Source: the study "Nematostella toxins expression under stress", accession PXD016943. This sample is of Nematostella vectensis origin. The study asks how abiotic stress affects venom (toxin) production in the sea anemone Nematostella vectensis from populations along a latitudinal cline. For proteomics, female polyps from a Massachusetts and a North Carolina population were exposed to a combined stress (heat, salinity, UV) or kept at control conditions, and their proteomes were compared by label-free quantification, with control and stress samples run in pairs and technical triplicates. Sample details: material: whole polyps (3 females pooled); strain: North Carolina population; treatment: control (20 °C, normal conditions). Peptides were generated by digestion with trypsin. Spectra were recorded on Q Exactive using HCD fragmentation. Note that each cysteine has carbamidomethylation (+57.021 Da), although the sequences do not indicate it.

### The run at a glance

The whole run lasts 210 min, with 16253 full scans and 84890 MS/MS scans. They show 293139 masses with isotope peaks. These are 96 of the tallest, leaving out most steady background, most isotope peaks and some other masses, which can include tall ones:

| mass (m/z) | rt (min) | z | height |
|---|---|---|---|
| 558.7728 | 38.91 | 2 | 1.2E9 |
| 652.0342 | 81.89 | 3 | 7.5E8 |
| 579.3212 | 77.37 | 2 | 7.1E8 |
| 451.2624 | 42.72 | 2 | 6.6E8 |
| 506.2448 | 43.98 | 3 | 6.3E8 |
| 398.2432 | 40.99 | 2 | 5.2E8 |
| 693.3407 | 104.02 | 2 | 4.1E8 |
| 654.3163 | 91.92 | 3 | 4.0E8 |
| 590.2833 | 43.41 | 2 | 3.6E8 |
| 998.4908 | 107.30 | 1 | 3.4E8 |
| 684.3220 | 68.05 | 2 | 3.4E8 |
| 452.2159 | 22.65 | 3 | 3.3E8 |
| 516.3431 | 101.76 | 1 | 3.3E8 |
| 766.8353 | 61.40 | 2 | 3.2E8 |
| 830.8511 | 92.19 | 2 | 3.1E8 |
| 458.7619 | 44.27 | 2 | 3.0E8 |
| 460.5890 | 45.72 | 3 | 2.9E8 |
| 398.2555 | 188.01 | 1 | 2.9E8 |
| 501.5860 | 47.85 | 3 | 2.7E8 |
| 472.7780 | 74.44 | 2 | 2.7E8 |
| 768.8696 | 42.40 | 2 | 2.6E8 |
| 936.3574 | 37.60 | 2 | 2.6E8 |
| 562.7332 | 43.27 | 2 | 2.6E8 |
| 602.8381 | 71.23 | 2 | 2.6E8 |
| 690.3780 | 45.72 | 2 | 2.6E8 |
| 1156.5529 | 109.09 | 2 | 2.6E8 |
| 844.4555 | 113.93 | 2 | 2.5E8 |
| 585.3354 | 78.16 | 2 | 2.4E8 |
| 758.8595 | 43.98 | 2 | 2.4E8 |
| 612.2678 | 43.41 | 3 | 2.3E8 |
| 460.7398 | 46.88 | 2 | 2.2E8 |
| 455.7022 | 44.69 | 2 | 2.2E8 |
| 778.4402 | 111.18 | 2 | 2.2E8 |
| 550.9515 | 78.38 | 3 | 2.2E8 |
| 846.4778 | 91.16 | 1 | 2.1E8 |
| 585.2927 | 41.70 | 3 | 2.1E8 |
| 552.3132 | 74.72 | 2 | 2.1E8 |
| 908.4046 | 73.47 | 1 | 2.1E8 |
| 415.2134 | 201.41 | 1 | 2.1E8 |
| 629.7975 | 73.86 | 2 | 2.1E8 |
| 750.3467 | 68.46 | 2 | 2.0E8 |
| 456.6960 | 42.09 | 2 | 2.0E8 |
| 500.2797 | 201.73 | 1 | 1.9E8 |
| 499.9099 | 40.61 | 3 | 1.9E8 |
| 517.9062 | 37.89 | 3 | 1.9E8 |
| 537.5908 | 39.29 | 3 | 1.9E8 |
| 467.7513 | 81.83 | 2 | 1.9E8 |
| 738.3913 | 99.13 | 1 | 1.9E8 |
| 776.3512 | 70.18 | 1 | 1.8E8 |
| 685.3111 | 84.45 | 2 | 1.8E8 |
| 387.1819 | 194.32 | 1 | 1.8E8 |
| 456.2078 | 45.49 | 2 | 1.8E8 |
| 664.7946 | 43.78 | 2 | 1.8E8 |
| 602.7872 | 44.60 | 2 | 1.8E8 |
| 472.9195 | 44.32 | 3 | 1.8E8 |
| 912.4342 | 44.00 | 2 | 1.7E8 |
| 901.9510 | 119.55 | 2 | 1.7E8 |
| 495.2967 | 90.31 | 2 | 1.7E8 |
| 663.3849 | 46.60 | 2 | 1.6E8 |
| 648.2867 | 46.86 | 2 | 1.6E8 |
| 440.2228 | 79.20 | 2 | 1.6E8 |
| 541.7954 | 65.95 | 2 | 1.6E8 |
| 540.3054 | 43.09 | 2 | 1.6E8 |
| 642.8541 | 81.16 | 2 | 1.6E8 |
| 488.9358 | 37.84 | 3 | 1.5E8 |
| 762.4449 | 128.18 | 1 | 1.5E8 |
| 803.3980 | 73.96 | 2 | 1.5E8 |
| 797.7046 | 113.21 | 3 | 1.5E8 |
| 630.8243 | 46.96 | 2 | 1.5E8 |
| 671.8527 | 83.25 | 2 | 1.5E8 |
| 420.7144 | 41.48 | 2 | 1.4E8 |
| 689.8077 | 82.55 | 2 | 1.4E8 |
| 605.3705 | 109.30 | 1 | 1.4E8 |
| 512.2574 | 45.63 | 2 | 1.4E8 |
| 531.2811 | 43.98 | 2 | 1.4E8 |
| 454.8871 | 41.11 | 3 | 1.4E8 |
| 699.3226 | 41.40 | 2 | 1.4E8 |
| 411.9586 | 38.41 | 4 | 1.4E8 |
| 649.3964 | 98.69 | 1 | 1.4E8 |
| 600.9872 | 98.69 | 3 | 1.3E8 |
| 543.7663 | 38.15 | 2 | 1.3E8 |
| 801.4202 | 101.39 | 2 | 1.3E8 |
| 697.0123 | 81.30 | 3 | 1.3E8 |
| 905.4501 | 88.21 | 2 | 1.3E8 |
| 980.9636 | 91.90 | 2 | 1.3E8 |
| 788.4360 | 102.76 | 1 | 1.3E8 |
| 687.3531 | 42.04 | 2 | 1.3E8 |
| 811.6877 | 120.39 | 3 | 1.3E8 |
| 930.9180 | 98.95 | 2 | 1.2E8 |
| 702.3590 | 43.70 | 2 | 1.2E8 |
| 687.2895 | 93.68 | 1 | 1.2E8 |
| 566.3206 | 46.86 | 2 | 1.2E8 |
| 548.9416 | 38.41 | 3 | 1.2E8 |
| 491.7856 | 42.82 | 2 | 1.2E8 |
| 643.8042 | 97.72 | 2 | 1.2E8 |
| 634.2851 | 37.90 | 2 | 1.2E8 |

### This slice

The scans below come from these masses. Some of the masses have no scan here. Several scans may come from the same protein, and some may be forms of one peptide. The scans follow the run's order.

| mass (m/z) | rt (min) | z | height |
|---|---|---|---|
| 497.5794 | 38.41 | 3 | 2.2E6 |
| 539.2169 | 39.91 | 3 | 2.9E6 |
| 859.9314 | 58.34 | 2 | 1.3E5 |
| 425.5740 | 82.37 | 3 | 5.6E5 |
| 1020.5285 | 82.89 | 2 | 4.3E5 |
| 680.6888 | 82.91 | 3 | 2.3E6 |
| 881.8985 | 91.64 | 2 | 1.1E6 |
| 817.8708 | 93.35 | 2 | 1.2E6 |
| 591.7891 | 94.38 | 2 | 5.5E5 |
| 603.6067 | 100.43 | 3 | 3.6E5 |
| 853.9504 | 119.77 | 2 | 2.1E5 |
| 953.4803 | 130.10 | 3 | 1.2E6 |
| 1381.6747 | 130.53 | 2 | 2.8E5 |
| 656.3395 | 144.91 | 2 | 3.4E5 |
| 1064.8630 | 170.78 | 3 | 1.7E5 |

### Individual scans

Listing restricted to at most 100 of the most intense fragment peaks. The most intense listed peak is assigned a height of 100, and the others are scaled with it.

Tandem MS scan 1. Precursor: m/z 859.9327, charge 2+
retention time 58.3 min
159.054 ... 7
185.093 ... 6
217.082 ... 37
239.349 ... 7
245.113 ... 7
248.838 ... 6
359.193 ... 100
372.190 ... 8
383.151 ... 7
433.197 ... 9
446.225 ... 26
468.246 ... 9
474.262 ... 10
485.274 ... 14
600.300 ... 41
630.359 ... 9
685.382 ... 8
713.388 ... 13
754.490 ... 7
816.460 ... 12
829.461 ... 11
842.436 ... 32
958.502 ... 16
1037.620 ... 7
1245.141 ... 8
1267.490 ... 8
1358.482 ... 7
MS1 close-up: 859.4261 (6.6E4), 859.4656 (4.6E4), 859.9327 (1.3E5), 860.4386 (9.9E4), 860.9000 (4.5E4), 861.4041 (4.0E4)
Putative peptide: none found

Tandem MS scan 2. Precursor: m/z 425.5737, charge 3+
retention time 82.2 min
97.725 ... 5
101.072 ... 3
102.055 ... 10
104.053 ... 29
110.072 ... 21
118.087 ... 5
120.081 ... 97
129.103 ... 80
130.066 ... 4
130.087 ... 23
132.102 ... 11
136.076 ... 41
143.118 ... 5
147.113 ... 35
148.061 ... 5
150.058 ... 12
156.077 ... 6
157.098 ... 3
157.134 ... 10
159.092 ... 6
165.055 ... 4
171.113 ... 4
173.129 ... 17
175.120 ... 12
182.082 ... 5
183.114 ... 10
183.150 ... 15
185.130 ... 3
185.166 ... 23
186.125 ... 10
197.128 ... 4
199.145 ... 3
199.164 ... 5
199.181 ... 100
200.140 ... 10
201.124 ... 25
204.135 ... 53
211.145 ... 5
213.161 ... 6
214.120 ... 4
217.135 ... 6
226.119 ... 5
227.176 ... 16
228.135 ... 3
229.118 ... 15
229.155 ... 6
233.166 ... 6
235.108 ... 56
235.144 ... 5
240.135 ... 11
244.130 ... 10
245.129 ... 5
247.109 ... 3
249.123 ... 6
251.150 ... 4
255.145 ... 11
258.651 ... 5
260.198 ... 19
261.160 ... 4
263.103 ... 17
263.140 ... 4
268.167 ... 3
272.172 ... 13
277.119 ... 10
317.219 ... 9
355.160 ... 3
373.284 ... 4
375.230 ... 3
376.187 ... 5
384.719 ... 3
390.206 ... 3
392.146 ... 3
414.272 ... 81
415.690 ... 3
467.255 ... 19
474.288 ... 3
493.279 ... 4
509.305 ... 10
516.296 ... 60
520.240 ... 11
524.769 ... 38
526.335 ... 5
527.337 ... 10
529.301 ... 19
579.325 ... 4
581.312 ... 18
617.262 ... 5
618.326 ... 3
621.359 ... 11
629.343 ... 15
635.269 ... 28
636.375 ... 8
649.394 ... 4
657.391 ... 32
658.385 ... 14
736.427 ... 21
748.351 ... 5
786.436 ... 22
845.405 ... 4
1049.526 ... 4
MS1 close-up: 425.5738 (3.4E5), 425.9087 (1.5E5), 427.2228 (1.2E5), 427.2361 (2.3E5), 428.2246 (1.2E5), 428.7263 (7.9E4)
Putative peptide: LIDFEKDPLGK
Match confidence: 99%
Protein: Cytoplasmic aconitate hydratase (NEMVEDRAFT_v1g93721, A7RU37)
Fragment ions:
- 102.06: immonium E
- 120.08: immonium F
- 129.10: y1-18
- 130.09: y1-17
- 147.11: y1
- 186.13: y2-18
- 199.18: a2
- 204.14: y2
- 227.18: b2
- 268.17: int(PLG)
- 317.22: y3
- 376.19: int(IDF)
- 384.72: y7-18^2
- 392.15: int(DFE)
- 414.27: y4
- 467.26: y8^2
- 520.24: int(DFEK)
- 524.77: y9^2
- 529.30: y5
- 581.31: y10^2
- 657.39: y6
- 786.44: y7

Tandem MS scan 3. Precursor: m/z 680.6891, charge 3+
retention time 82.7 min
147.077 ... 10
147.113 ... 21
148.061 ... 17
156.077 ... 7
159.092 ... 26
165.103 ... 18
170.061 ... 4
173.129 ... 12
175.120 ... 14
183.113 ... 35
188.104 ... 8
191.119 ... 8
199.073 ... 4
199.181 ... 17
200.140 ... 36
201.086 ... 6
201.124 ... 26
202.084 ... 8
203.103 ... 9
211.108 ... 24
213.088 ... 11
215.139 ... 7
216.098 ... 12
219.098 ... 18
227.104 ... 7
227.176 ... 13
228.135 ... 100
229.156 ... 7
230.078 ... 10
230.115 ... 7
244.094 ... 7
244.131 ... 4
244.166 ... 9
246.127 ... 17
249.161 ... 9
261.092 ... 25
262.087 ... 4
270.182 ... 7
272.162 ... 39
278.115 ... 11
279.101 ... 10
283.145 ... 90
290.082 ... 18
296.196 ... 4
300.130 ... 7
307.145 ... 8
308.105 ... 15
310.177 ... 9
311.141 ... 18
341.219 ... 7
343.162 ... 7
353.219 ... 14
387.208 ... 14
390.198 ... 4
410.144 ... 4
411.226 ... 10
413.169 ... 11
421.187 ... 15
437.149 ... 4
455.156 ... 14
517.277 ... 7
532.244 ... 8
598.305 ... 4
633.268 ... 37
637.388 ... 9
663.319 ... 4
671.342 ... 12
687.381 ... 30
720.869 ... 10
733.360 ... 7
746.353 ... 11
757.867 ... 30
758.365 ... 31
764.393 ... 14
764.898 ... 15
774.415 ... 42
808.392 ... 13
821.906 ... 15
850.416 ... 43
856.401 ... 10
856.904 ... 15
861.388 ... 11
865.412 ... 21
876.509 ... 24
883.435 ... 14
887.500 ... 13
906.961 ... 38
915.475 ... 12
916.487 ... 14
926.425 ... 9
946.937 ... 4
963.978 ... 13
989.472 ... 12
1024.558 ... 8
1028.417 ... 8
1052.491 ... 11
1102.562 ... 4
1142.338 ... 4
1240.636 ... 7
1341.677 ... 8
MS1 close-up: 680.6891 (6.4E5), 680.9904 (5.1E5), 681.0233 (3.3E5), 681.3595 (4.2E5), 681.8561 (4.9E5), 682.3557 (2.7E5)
Putative peptide: LNLGDSVTTDHISPAGSISR
Match confidence: 99%
Protein: Cytoplasmic aconitate hydratase (NEMVEDRAFT_v1g93721, A7RU37)
Fragment ions:
- 175.12: y1
- 200.14: a2
- 211.11: b2-17
- 216.10: int(AGS)
- 228.14: b2
- 341.22: b3
- 671.34: y13^2
- 687.38: y7
- 720.87: y14^2
- 764.39: y15^2
- 764.90: y15^2 isotope
- 774.42: y8
- 821.91: y16^2
- 850.42: y17^2
- 887.50: y9
- 906.96: y18^2
- 963.98: y19^2
- 1024.56: y10
- 1240.64: y12
- 1341.68: y13

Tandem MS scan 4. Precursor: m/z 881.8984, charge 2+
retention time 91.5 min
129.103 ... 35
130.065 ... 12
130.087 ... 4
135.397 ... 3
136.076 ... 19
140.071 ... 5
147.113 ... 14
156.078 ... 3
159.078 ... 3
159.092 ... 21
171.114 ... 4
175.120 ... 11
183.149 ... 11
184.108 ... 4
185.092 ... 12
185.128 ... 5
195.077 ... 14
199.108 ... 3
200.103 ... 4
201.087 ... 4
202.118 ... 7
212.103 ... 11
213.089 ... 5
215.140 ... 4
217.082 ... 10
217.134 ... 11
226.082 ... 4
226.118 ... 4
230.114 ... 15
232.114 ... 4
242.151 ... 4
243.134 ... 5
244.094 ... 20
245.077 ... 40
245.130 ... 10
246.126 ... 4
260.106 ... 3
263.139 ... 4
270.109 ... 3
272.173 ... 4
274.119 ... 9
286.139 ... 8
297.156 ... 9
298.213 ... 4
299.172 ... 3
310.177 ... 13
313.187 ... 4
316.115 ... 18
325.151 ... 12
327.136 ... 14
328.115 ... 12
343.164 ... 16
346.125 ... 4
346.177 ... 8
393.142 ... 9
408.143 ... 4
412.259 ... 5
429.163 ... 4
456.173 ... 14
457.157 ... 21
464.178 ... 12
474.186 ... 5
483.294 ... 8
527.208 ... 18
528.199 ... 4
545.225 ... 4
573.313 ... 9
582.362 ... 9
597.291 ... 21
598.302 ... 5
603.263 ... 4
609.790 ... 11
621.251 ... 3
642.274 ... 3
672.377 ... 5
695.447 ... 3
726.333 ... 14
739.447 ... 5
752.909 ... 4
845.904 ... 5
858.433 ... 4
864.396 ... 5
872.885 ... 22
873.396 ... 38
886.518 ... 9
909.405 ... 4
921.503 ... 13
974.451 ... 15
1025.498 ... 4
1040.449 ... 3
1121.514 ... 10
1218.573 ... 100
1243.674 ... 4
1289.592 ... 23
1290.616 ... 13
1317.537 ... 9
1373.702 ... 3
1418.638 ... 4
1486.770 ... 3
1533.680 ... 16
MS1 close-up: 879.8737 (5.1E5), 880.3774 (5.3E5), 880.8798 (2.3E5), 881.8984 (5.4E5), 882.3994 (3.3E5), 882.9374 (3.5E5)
Putative peptide: QTDEAPFTFEGTEYK
Match confidence: 99%
Protein: Cytoplasmic aconitate hydratase (NEMVEDRAFT_v1g93721, A7RU37)
Fragment ions:
- 129.10: y1-18
- 130.09: y1-17
- 136.08: immonium Y
- 147.11: y1
- 159.08: int(GT)
- 201.09: int(EA)
- 202.12: a2
- 212.10: b2-18
- 213.09: b2-17
- 217.08: int(TD)
- 217.13: int(PF-28)
- 230.11: b2
- 245.08: int(DE)
- 245.13: int(PF)
- 310.18: y2
- 316.12: int(DEA)
- 328.12: b3-17
- 346.13: int(TDE)
- 346.18: int(PFT)
- 456.17: b4-18
- 457.16: b4-17
- 474.19: b4
- 527.21: b5-18
- 528.20: b5-17
- 545.23: b5
- 597.29: y5
- 609.79: y10^2
- 642.27: b6
- 726.33: y6
- 872.89: precursor-18^2
- 873.40: y7
- 974.45: y8
- 1121.51: y9
- 1218.57: y10
- 1418.64: y12
- 1533.68: y13

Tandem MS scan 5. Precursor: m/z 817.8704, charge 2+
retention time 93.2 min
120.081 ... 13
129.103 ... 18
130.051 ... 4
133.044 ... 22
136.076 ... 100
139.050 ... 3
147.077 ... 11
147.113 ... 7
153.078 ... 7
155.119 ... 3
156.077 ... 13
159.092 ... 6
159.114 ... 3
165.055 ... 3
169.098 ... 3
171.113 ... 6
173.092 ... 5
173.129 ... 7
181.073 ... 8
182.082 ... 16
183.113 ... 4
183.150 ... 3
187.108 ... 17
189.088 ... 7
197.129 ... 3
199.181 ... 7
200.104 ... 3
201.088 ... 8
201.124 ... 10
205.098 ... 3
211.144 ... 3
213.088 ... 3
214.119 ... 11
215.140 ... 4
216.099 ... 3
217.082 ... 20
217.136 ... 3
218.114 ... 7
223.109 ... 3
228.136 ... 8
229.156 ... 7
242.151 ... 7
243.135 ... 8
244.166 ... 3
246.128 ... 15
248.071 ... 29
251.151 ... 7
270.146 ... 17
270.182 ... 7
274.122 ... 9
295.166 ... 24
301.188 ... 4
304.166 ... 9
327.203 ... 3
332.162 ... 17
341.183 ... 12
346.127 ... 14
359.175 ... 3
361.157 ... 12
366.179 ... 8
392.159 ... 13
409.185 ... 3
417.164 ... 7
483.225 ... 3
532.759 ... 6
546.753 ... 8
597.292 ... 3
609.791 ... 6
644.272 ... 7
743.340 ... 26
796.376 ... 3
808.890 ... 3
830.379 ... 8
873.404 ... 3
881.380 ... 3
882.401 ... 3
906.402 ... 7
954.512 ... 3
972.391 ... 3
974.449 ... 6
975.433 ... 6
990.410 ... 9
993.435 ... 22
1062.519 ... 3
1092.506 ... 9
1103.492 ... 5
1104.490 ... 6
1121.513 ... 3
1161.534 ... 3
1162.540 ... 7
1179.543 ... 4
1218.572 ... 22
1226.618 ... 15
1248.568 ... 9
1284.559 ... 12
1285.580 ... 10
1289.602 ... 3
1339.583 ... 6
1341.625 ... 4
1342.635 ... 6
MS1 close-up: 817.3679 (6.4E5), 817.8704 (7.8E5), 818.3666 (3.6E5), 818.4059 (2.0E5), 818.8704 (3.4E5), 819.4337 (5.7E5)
Against scan 4, the neutral mass is about 128.06 Da lighter. Recurring here: scan 4's y1, y5, y7, y8, y9, y10 and y10^2. Shifted by that mass: scan 4's b4 to 346.13 (b3 here), b5 to 417.16 (b4 here).
Putative peptide: TDEAPFTFEGTEYK
Match confidence: 95%
Protein: Cytoplasmic aconitate hydratase (NEMVEDRAFT_v1g93721, A7RU37)
Fragment ions:
- 120.08: immonium F
- 129.10: y1-18
- 136.08: immonium Y
- 147.11: y1
- 189.09: a2
- 217.08: b2
- 346.13: b3
- 417.16: b4
- 597.29: y5
- 609.79: y10^2
- 873.40: y7
- 974.45: y8
- 1103.49: y9-18
- 1104.49: y9-17
- 1121.51: y9
- 1218.57: y10
- 1289.60: y11

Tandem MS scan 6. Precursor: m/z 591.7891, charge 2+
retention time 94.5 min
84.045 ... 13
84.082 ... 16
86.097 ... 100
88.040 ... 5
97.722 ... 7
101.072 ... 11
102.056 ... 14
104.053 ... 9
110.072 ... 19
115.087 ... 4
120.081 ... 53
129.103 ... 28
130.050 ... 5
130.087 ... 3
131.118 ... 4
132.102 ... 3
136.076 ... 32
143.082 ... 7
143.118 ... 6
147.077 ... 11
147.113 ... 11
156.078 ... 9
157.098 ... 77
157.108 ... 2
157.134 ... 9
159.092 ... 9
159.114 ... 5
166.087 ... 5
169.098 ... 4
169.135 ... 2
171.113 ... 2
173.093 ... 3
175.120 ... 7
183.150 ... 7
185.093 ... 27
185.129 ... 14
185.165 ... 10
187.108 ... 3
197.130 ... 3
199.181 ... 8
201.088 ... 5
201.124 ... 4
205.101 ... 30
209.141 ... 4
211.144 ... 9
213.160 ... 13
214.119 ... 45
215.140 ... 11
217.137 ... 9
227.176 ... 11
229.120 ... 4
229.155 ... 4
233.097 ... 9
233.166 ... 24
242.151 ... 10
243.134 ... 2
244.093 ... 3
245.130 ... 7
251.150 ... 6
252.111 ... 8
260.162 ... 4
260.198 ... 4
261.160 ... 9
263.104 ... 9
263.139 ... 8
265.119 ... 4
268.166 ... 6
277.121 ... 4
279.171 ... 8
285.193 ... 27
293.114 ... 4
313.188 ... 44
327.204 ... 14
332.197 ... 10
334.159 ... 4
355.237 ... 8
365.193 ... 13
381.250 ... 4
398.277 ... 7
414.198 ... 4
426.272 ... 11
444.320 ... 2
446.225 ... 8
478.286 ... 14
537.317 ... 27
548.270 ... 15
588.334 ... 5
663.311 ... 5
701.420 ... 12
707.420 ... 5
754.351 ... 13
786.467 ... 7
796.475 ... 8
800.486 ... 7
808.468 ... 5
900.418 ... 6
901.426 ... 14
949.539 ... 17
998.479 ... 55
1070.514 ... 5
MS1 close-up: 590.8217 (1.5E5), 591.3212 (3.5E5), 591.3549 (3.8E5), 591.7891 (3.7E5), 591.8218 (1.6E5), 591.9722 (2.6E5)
Putative peptide: SPPFFEAMTR
Match confidence: 98%
Protein: Cytoplasmic aconitate hydratase (NEMVEDRAFT_v1g93721, A7RU37)
Fragment ions:
- 84.05: immonium E-18
- 102.06: immonium E
- 104.05: immonium M
- 120.08: immonium F
- 157.10: a2
- 157.11: y1-18
- 175.12: y1
- 185.09: b2
- 548.27: y9^2
- 754.35: y6
- 901.43: y7
- 998.48: y8

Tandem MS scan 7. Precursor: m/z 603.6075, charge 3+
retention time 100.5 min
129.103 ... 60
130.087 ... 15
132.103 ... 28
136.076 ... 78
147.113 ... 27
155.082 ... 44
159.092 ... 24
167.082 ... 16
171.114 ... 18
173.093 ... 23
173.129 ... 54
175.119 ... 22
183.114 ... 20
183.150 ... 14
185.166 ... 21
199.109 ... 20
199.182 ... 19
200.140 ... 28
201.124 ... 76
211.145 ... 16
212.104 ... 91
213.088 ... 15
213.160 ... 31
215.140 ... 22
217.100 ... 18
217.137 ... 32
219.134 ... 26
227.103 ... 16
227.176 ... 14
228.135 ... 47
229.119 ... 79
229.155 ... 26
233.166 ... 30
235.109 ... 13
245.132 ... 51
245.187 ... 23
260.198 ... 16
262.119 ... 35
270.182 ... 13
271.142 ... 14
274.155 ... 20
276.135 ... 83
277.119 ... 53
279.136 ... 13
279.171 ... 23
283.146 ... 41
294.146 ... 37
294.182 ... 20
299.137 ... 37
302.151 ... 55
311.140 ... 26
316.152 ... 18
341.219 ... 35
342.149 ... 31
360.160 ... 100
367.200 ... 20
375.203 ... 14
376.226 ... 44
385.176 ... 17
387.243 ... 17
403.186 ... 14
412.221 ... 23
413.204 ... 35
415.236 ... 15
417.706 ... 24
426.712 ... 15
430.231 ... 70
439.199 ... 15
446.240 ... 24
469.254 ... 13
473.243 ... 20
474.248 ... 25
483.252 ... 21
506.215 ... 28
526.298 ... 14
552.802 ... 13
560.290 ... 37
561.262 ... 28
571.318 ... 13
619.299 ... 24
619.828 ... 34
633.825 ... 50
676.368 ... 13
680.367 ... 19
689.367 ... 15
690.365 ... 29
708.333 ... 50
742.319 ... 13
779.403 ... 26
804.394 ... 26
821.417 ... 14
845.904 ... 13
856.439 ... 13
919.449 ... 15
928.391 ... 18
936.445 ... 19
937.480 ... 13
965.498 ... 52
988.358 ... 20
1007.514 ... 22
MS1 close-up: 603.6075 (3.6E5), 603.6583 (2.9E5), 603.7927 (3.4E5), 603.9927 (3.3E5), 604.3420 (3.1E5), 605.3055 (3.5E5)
Putative peptide: HFPSGDTMDIFDAAER
Match confidence: 90%
Protein: Cytoplasmic aconitate hydratase (NEMVEDRAFT_v1g93721, A7RU37)
Fragment ions:
- 175.12: y1
- 375.20: y3
- 446.24: y4
- 561.26: y5
- 708.33: y6
- 742.32: b7
- 804.39: y7-17
- 821.42: y7
- 936.45: y8

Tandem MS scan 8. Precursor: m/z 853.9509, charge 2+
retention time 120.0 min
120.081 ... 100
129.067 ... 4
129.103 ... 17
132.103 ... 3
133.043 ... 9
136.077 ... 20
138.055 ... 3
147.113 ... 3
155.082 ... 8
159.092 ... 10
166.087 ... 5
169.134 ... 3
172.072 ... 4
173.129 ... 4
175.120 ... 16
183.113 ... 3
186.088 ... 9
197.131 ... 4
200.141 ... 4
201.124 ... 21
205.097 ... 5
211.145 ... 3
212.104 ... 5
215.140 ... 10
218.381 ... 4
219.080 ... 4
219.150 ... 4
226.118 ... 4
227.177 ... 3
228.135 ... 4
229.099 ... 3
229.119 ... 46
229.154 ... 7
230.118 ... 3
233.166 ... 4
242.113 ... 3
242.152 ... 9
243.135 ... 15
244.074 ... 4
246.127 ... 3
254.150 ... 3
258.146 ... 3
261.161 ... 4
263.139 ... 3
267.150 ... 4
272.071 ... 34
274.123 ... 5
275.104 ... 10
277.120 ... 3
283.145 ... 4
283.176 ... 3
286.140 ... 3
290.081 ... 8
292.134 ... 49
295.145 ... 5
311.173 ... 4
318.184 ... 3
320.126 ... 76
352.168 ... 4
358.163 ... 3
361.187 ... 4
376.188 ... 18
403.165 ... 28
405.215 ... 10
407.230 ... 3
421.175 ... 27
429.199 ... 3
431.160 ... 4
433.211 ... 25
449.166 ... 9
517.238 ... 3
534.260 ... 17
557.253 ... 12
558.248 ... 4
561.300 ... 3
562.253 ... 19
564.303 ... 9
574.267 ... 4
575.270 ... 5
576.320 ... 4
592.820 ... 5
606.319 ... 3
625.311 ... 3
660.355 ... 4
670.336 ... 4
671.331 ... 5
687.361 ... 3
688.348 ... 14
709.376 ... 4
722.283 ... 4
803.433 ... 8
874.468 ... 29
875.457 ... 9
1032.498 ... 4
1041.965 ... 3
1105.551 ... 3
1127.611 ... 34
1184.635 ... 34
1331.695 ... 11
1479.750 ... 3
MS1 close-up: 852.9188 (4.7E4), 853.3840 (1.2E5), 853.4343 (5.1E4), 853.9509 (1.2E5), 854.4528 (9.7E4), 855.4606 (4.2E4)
Putative peptide: VEFFGPGVAELSIADR
Match confidence: 99%
Protein: Cytoplasmic aconitate hydratase (NEMVEDRAFT_v1g93721, A7RU37)
Fragment ions:
- 120.08: immonium F
- 175.12: y1
- 201.12: a2
- 212.10: int(GPG)
- 228.14: int(GVA)
- 229.12: b2
- 254.15: int(PGV)
- 311.17: int(GPGV)
- 352.17: int(FFG)
- 361.19: y3
- 376.19: b3
- 561.30: y5
- 564.30: y11^2
- 592.82: y12^2
- 803.43: y7
- 874.47: y8
- 1127.61: y11
- 1184.64: y12
- 1331.70: y13

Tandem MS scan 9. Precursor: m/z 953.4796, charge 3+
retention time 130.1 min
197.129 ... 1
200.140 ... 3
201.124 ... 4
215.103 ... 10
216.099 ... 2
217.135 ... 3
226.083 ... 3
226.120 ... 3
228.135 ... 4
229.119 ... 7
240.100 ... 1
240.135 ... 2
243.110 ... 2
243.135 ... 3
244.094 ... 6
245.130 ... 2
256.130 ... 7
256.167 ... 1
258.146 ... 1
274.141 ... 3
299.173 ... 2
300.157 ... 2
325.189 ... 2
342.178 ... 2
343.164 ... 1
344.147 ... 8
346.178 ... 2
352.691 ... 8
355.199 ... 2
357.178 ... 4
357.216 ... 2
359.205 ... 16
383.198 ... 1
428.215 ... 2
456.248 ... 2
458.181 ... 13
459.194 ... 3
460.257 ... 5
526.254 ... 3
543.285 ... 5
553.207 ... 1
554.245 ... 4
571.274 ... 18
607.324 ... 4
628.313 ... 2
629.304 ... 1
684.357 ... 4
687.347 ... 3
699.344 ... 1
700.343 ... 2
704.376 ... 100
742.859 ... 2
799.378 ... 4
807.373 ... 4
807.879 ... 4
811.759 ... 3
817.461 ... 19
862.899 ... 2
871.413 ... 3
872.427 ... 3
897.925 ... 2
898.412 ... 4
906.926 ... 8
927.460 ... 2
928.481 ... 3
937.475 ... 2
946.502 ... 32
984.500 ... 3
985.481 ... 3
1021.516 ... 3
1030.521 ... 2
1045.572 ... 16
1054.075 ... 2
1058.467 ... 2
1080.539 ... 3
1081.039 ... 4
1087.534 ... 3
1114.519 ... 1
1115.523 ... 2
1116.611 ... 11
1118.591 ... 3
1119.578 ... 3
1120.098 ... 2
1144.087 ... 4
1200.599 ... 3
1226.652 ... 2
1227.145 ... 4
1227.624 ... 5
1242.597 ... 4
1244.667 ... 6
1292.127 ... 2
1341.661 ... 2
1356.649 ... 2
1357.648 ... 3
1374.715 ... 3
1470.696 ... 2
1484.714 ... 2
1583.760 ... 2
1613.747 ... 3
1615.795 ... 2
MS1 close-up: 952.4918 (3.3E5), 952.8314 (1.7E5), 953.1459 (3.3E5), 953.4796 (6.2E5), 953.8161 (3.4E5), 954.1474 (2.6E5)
Putative peptide: DVENILDWEKNQEQAVEIPFTPSR as its M+1 isotope
Match confidence: 99%
Protein: Cytoplasmic aconitate hydratase (NEMVEDRAFT_v1g93721, A7RU37)
Fragment ions:
- 200.14: int(NI-28)
- 201.12: int(VE-28)
- 215.10: b2
- 216.10: int(EN-28)
- 217.14: int(PF-28)
- 226.08: int(EN-18)
- 228.14: int(NI)
- 229.12: int(VE)
- 240.14: int(EK-18)
- 243.11: int(NQ)
- 243.14: int(EI)
- 244.09: int(EN)
- 245.13: int(PF)
- 258.15: int(EK)
- 299.17: int(QAV)
- 300.16: int(AVE)
- 342.18: y3-17
- 343.16: int(VEN)
- 344.15: b3
- 346.18: int(PFT)
- 352.69: y6^2
- 357.18: int(ENI)
- 359.21: y3
- 428.22: int(EQAV)
- 456.25: int(VENI)
- 458.18: b4
- 460.26: y4
- 554.25: b5-17
- 571.27: b5
- 607.32: y5
- 684.36: b6
- 687.35: y12^2
- 704.38: y6
- 742.86: b12^2
- 799.38: b7
- 807.37: b13^2
- 807.88: b13^2 isotope
- 817.46: y7
- 862.90: b14-17^2
- 871.41: b14^2
- 897.93: b15-18^2
- 898.41: b15-17^2
- 906.93: b15^2
- 928.48: y8-18
- 946.50: y8
- 985.48: b8
- 1021.52: y17-17^2
- 1045.57: y9
- 1087.53: y18^2
- 1114.52: b9
- 1115.52: b9 isotope
- 1116.61: y10
- 1144.09: y19^2
- 1200.60: y20^2
- 1226.65: y11-18
- 1227.62: y11-17
- 1242.60: b10
- 1244.67: y11
- 1356.65: b11
- 1357.65: b11 isotope
- 1484.71: b12
- 1613.75: b13
- 1615.80: y14

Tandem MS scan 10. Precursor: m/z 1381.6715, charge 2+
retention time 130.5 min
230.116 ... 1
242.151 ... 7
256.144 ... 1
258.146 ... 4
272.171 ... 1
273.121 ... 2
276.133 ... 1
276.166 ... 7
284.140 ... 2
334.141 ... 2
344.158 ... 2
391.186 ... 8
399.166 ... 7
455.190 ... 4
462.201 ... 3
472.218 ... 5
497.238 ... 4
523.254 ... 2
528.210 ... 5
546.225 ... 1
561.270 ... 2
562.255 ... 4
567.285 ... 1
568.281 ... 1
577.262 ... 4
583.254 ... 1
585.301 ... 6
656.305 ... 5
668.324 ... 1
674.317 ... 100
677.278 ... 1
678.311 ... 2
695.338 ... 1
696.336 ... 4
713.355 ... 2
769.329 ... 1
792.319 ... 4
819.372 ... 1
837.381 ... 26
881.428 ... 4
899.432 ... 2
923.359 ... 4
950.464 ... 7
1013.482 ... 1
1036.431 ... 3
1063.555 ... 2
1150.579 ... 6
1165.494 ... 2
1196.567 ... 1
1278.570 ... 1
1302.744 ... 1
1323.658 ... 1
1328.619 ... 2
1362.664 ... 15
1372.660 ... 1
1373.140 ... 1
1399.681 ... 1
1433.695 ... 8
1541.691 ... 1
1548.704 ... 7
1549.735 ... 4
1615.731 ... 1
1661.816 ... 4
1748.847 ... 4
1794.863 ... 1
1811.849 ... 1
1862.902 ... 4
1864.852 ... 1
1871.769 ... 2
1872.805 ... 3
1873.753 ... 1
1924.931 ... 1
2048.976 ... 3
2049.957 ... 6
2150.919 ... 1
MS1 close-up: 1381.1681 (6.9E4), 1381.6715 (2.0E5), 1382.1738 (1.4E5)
Putative peptide: IQTGNAQWNSLDAPDSLLYPWDEK as its M+1 isotope
Match confidence: 99%
Protein: Cytoplasmic aconitate hydratase (NEMVEDRAFT_v1g93721, A7RU37)
Fragment ions:
- 230.12: int(QT)
- 242.15: b2
- 256.14: int(PW-28)
- 258.15: y2-18
- 273.12: int(TGN)
- 284.14: int(PW)
- 344.16: int(TGNA)
- 391.19: y3
- 399.17: int(PWD)
- 497.24: b5-17
- 528.21: int(PWDE)
- 567.29: b6-18
- 568.28: b6-17
- 577.26: y4
- 585.30: b6
- 656.31: y5-18
- 674.32: y5
- 695.34: b7-18
- 696.34: b7-17
- 713.36: b7
- 819.37: y6-18
- 837.38: y6
- 881.43: b8-18
- 899.43: b8
- 950.46: y7
- 1013.48: b9
- 1063.56: y8
- 1150.58: y9
- 1196.57: b11-17
- 1328.62: b12
- 1362.66: y11
- 1372.66: precursor-17^2
- 1399.68: b13
- 1433.70: y12
- 1548.70: y13
- 1661.82: y14
- 1748.85: y15
- 1794.86: b17-17
- 1811.85: b17
- 1862.90: y16
- 1924.93: b18
- 2048.98: y17

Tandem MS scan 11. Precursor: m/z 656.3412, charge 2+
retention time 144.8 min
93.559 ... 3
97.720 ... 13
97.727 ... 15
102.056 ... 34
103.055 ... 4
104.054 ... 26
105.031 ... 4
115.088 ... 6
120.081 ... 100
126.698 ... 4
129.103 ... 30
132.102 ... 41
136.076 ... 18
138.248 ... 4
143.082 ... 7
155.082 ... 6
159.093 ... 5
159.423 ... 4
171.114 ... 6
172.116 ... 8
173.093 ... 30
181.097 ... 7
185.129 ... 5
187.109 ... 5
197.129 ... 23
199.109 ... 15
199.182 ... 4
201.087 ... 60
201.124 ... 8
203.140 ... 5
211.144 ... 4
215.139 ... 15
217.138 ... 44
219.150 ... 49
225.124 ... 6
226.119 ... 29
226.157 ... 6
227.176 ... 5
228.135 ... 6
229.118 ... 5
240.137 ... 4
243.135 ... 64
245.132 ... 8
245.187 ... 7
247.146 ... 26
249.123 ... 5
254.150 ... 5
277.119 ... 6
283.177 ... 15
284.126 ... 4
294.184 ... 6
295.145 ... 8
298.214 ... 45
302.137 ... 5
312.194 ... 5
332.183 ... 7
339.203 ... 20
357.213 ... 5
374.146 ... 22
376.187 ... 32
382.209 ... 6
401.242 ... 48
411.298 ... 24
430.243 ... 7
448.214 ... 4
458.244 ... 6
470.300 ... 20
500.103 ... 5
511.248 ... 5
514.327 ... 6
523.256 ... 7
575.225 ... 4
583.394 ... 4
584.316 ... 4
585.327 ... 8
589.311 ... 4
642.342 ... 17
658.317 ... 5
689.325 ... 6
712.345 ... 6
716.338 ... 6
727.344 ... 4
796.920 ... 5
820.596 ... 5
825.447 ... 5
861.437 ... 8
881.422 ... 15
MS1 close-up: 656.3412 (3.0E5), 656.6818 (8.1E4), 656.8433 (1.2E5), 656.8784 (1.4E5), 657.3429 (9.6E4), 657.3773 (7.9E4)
Putative peptide: FVEFFGPGVAEL
Match confidence: 99%
Protein: Cytoplasmic aconitate hydratase (NEMVEDRAFT_v1g93721, A7RU37)
Fragment ions:
- 102.06: immonium E
- 120.08: immonium F
- 132.10: y1
- 219.15: a2
- 228.14: int(GVA)
- 243.14: y2-18
- 247.15: b2
- 254.15: int(PGV)
- 332.18: y3
- 376.19: b3
- 523.26: b4
- 585.33: y6
- 642.34: y7
- 727.34: b6
- 881.42: b8

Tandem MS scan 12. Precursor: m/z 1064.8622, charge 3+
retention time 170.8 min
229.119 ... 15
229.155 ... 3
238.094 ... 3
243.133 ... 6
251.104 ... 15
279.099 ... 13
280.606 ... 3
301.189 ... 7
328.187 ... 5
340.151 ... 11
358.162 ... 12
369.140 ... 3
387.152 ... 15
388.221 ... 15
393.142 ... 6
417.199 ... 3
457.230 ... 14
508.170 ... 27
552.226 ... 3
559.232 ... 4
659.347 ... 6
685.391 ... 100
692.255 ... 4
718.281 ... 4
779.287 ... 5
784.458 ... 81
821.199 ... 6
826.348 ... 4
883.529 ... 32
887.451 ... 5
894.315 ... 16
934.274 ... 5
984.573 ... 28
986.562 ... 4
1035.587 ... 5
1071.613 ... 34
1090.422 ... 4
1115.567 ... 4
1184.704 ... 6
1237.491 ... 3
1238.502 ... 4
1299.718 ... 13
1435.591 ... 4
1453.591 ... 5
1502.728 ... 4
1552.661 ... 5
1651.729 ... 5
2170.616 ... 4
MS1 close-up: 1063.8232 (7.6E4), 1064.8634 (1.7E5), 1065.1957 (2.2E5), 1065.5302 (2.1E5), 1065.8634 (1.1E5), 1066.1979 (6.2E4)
Putative peptide: DYNDPSSDPVFSEVVELDLSTVVPSLSGPK
Match confidence: 99%
Protein: Cytoplasmic aconitate hydratase (NEMVEDRAFT_v1g93721, A7RU37)
Fragment ions:
- 229.12: int(EV)
- 243.13: int(EL)
- 251.10: a2
- 279.10: b2
- 301.19: y3
- 328.19: int(EVV)
- 340.15: int(ELD-18)
- 358.16: int(ELD)
- 387.15: int(DPSS)
- 388.22: y4
- 393.14: b3
- 417.20: int(DLST)
- 457.23: int(EVVE)
- 508.17: b4
- 659.35: int(PVFSEV)
- 685.39: y7
- 692.26: b6
- 779.29: b7
- 784.46: y8
- 883.53: y9
- 894.32: b8
- 984.57: y10
- 1071.61: y11
- 1184.70: y12
- 1237.49: b11
- 1238.50: b11 isotope
- 1299.72: y13
- 1453.59: b13
- 1552.66: b14
- 1651.73: b15

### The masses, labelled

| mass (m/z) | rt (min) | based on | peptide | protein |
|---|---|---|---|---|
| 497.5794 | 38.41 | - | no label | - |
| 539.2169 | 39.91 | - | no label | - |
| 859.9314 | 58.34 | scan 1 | no label | - |
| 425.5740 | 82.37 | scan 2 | LIDFEKDPLGK | Cytoplasmic aconitate hydratase (A7RU37) |
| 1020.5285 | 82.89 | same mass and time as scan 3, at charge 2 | LNLGDSVTTDHISPAGSISR | Cytoplasmic aconitate hydratase (A7RU37) |
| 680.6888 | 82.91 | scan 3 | LNLGDSVTTDHISPAGSISR | Cytoplasmic aconitate hydratase (A7RU37) |
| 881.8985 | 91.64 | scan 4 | QTDEAPFTFEGTEYK | Cytoplasmic aconitate hydratase (A7RU37) |
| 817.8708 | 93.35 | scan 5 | TDEAPFTFEGTEYK | Cytoplasmic aconitate hydratase (A7RU37) |
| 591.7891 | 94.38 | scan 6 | SPPFFEAMTR | Cytoplasmic aconitate hydratase (A7RU37) |
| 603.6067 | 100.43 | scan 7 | HFPSGDTMDIFDAAER | Cytoplasmic aconitate hydratase (A7RU37) |
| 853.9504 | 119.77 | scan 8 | VEFFGPGVAELSIADR | Cytoplasmic aconitate hydratase (A7RU37) |
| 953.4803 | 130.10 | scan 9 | DVENILDWEKNQEQAVEIPFTPSR as its M+1 isotope | Cytoplasmic aconitate hydratase (A7RU37) |
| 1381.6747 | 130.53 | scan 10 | IQTGNAQWNSLDAPDSLLYPWDEK as its M+1 isotope | Cytoplasmic aconitate hydratase (A7RU37) |
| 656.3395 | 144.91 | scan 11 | FVEFFGPGVAEL | Cytoplasmic aconitate hydratase (A7RU37) |
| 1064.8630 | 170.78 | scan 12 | DYNDPSSDPVFSEVVELDLSTVVPSLSGPK | Cytoplasmic aconitate hydratase (A7RU37) |

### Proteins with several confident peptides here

- Scans 2, 3, 4, 5, 6, 7, 8, 9, 10, 11 and 12: 11 peptides of Cytoplasmic aconitate hydratase (NEMVEDRAFT_v1g93721, A7RU37). These scans cover residues 32-55, 250-266, 318-347, 382-396, 540-550, 589-612, 618-627, 642-661 and 716-731 of its 862 residues.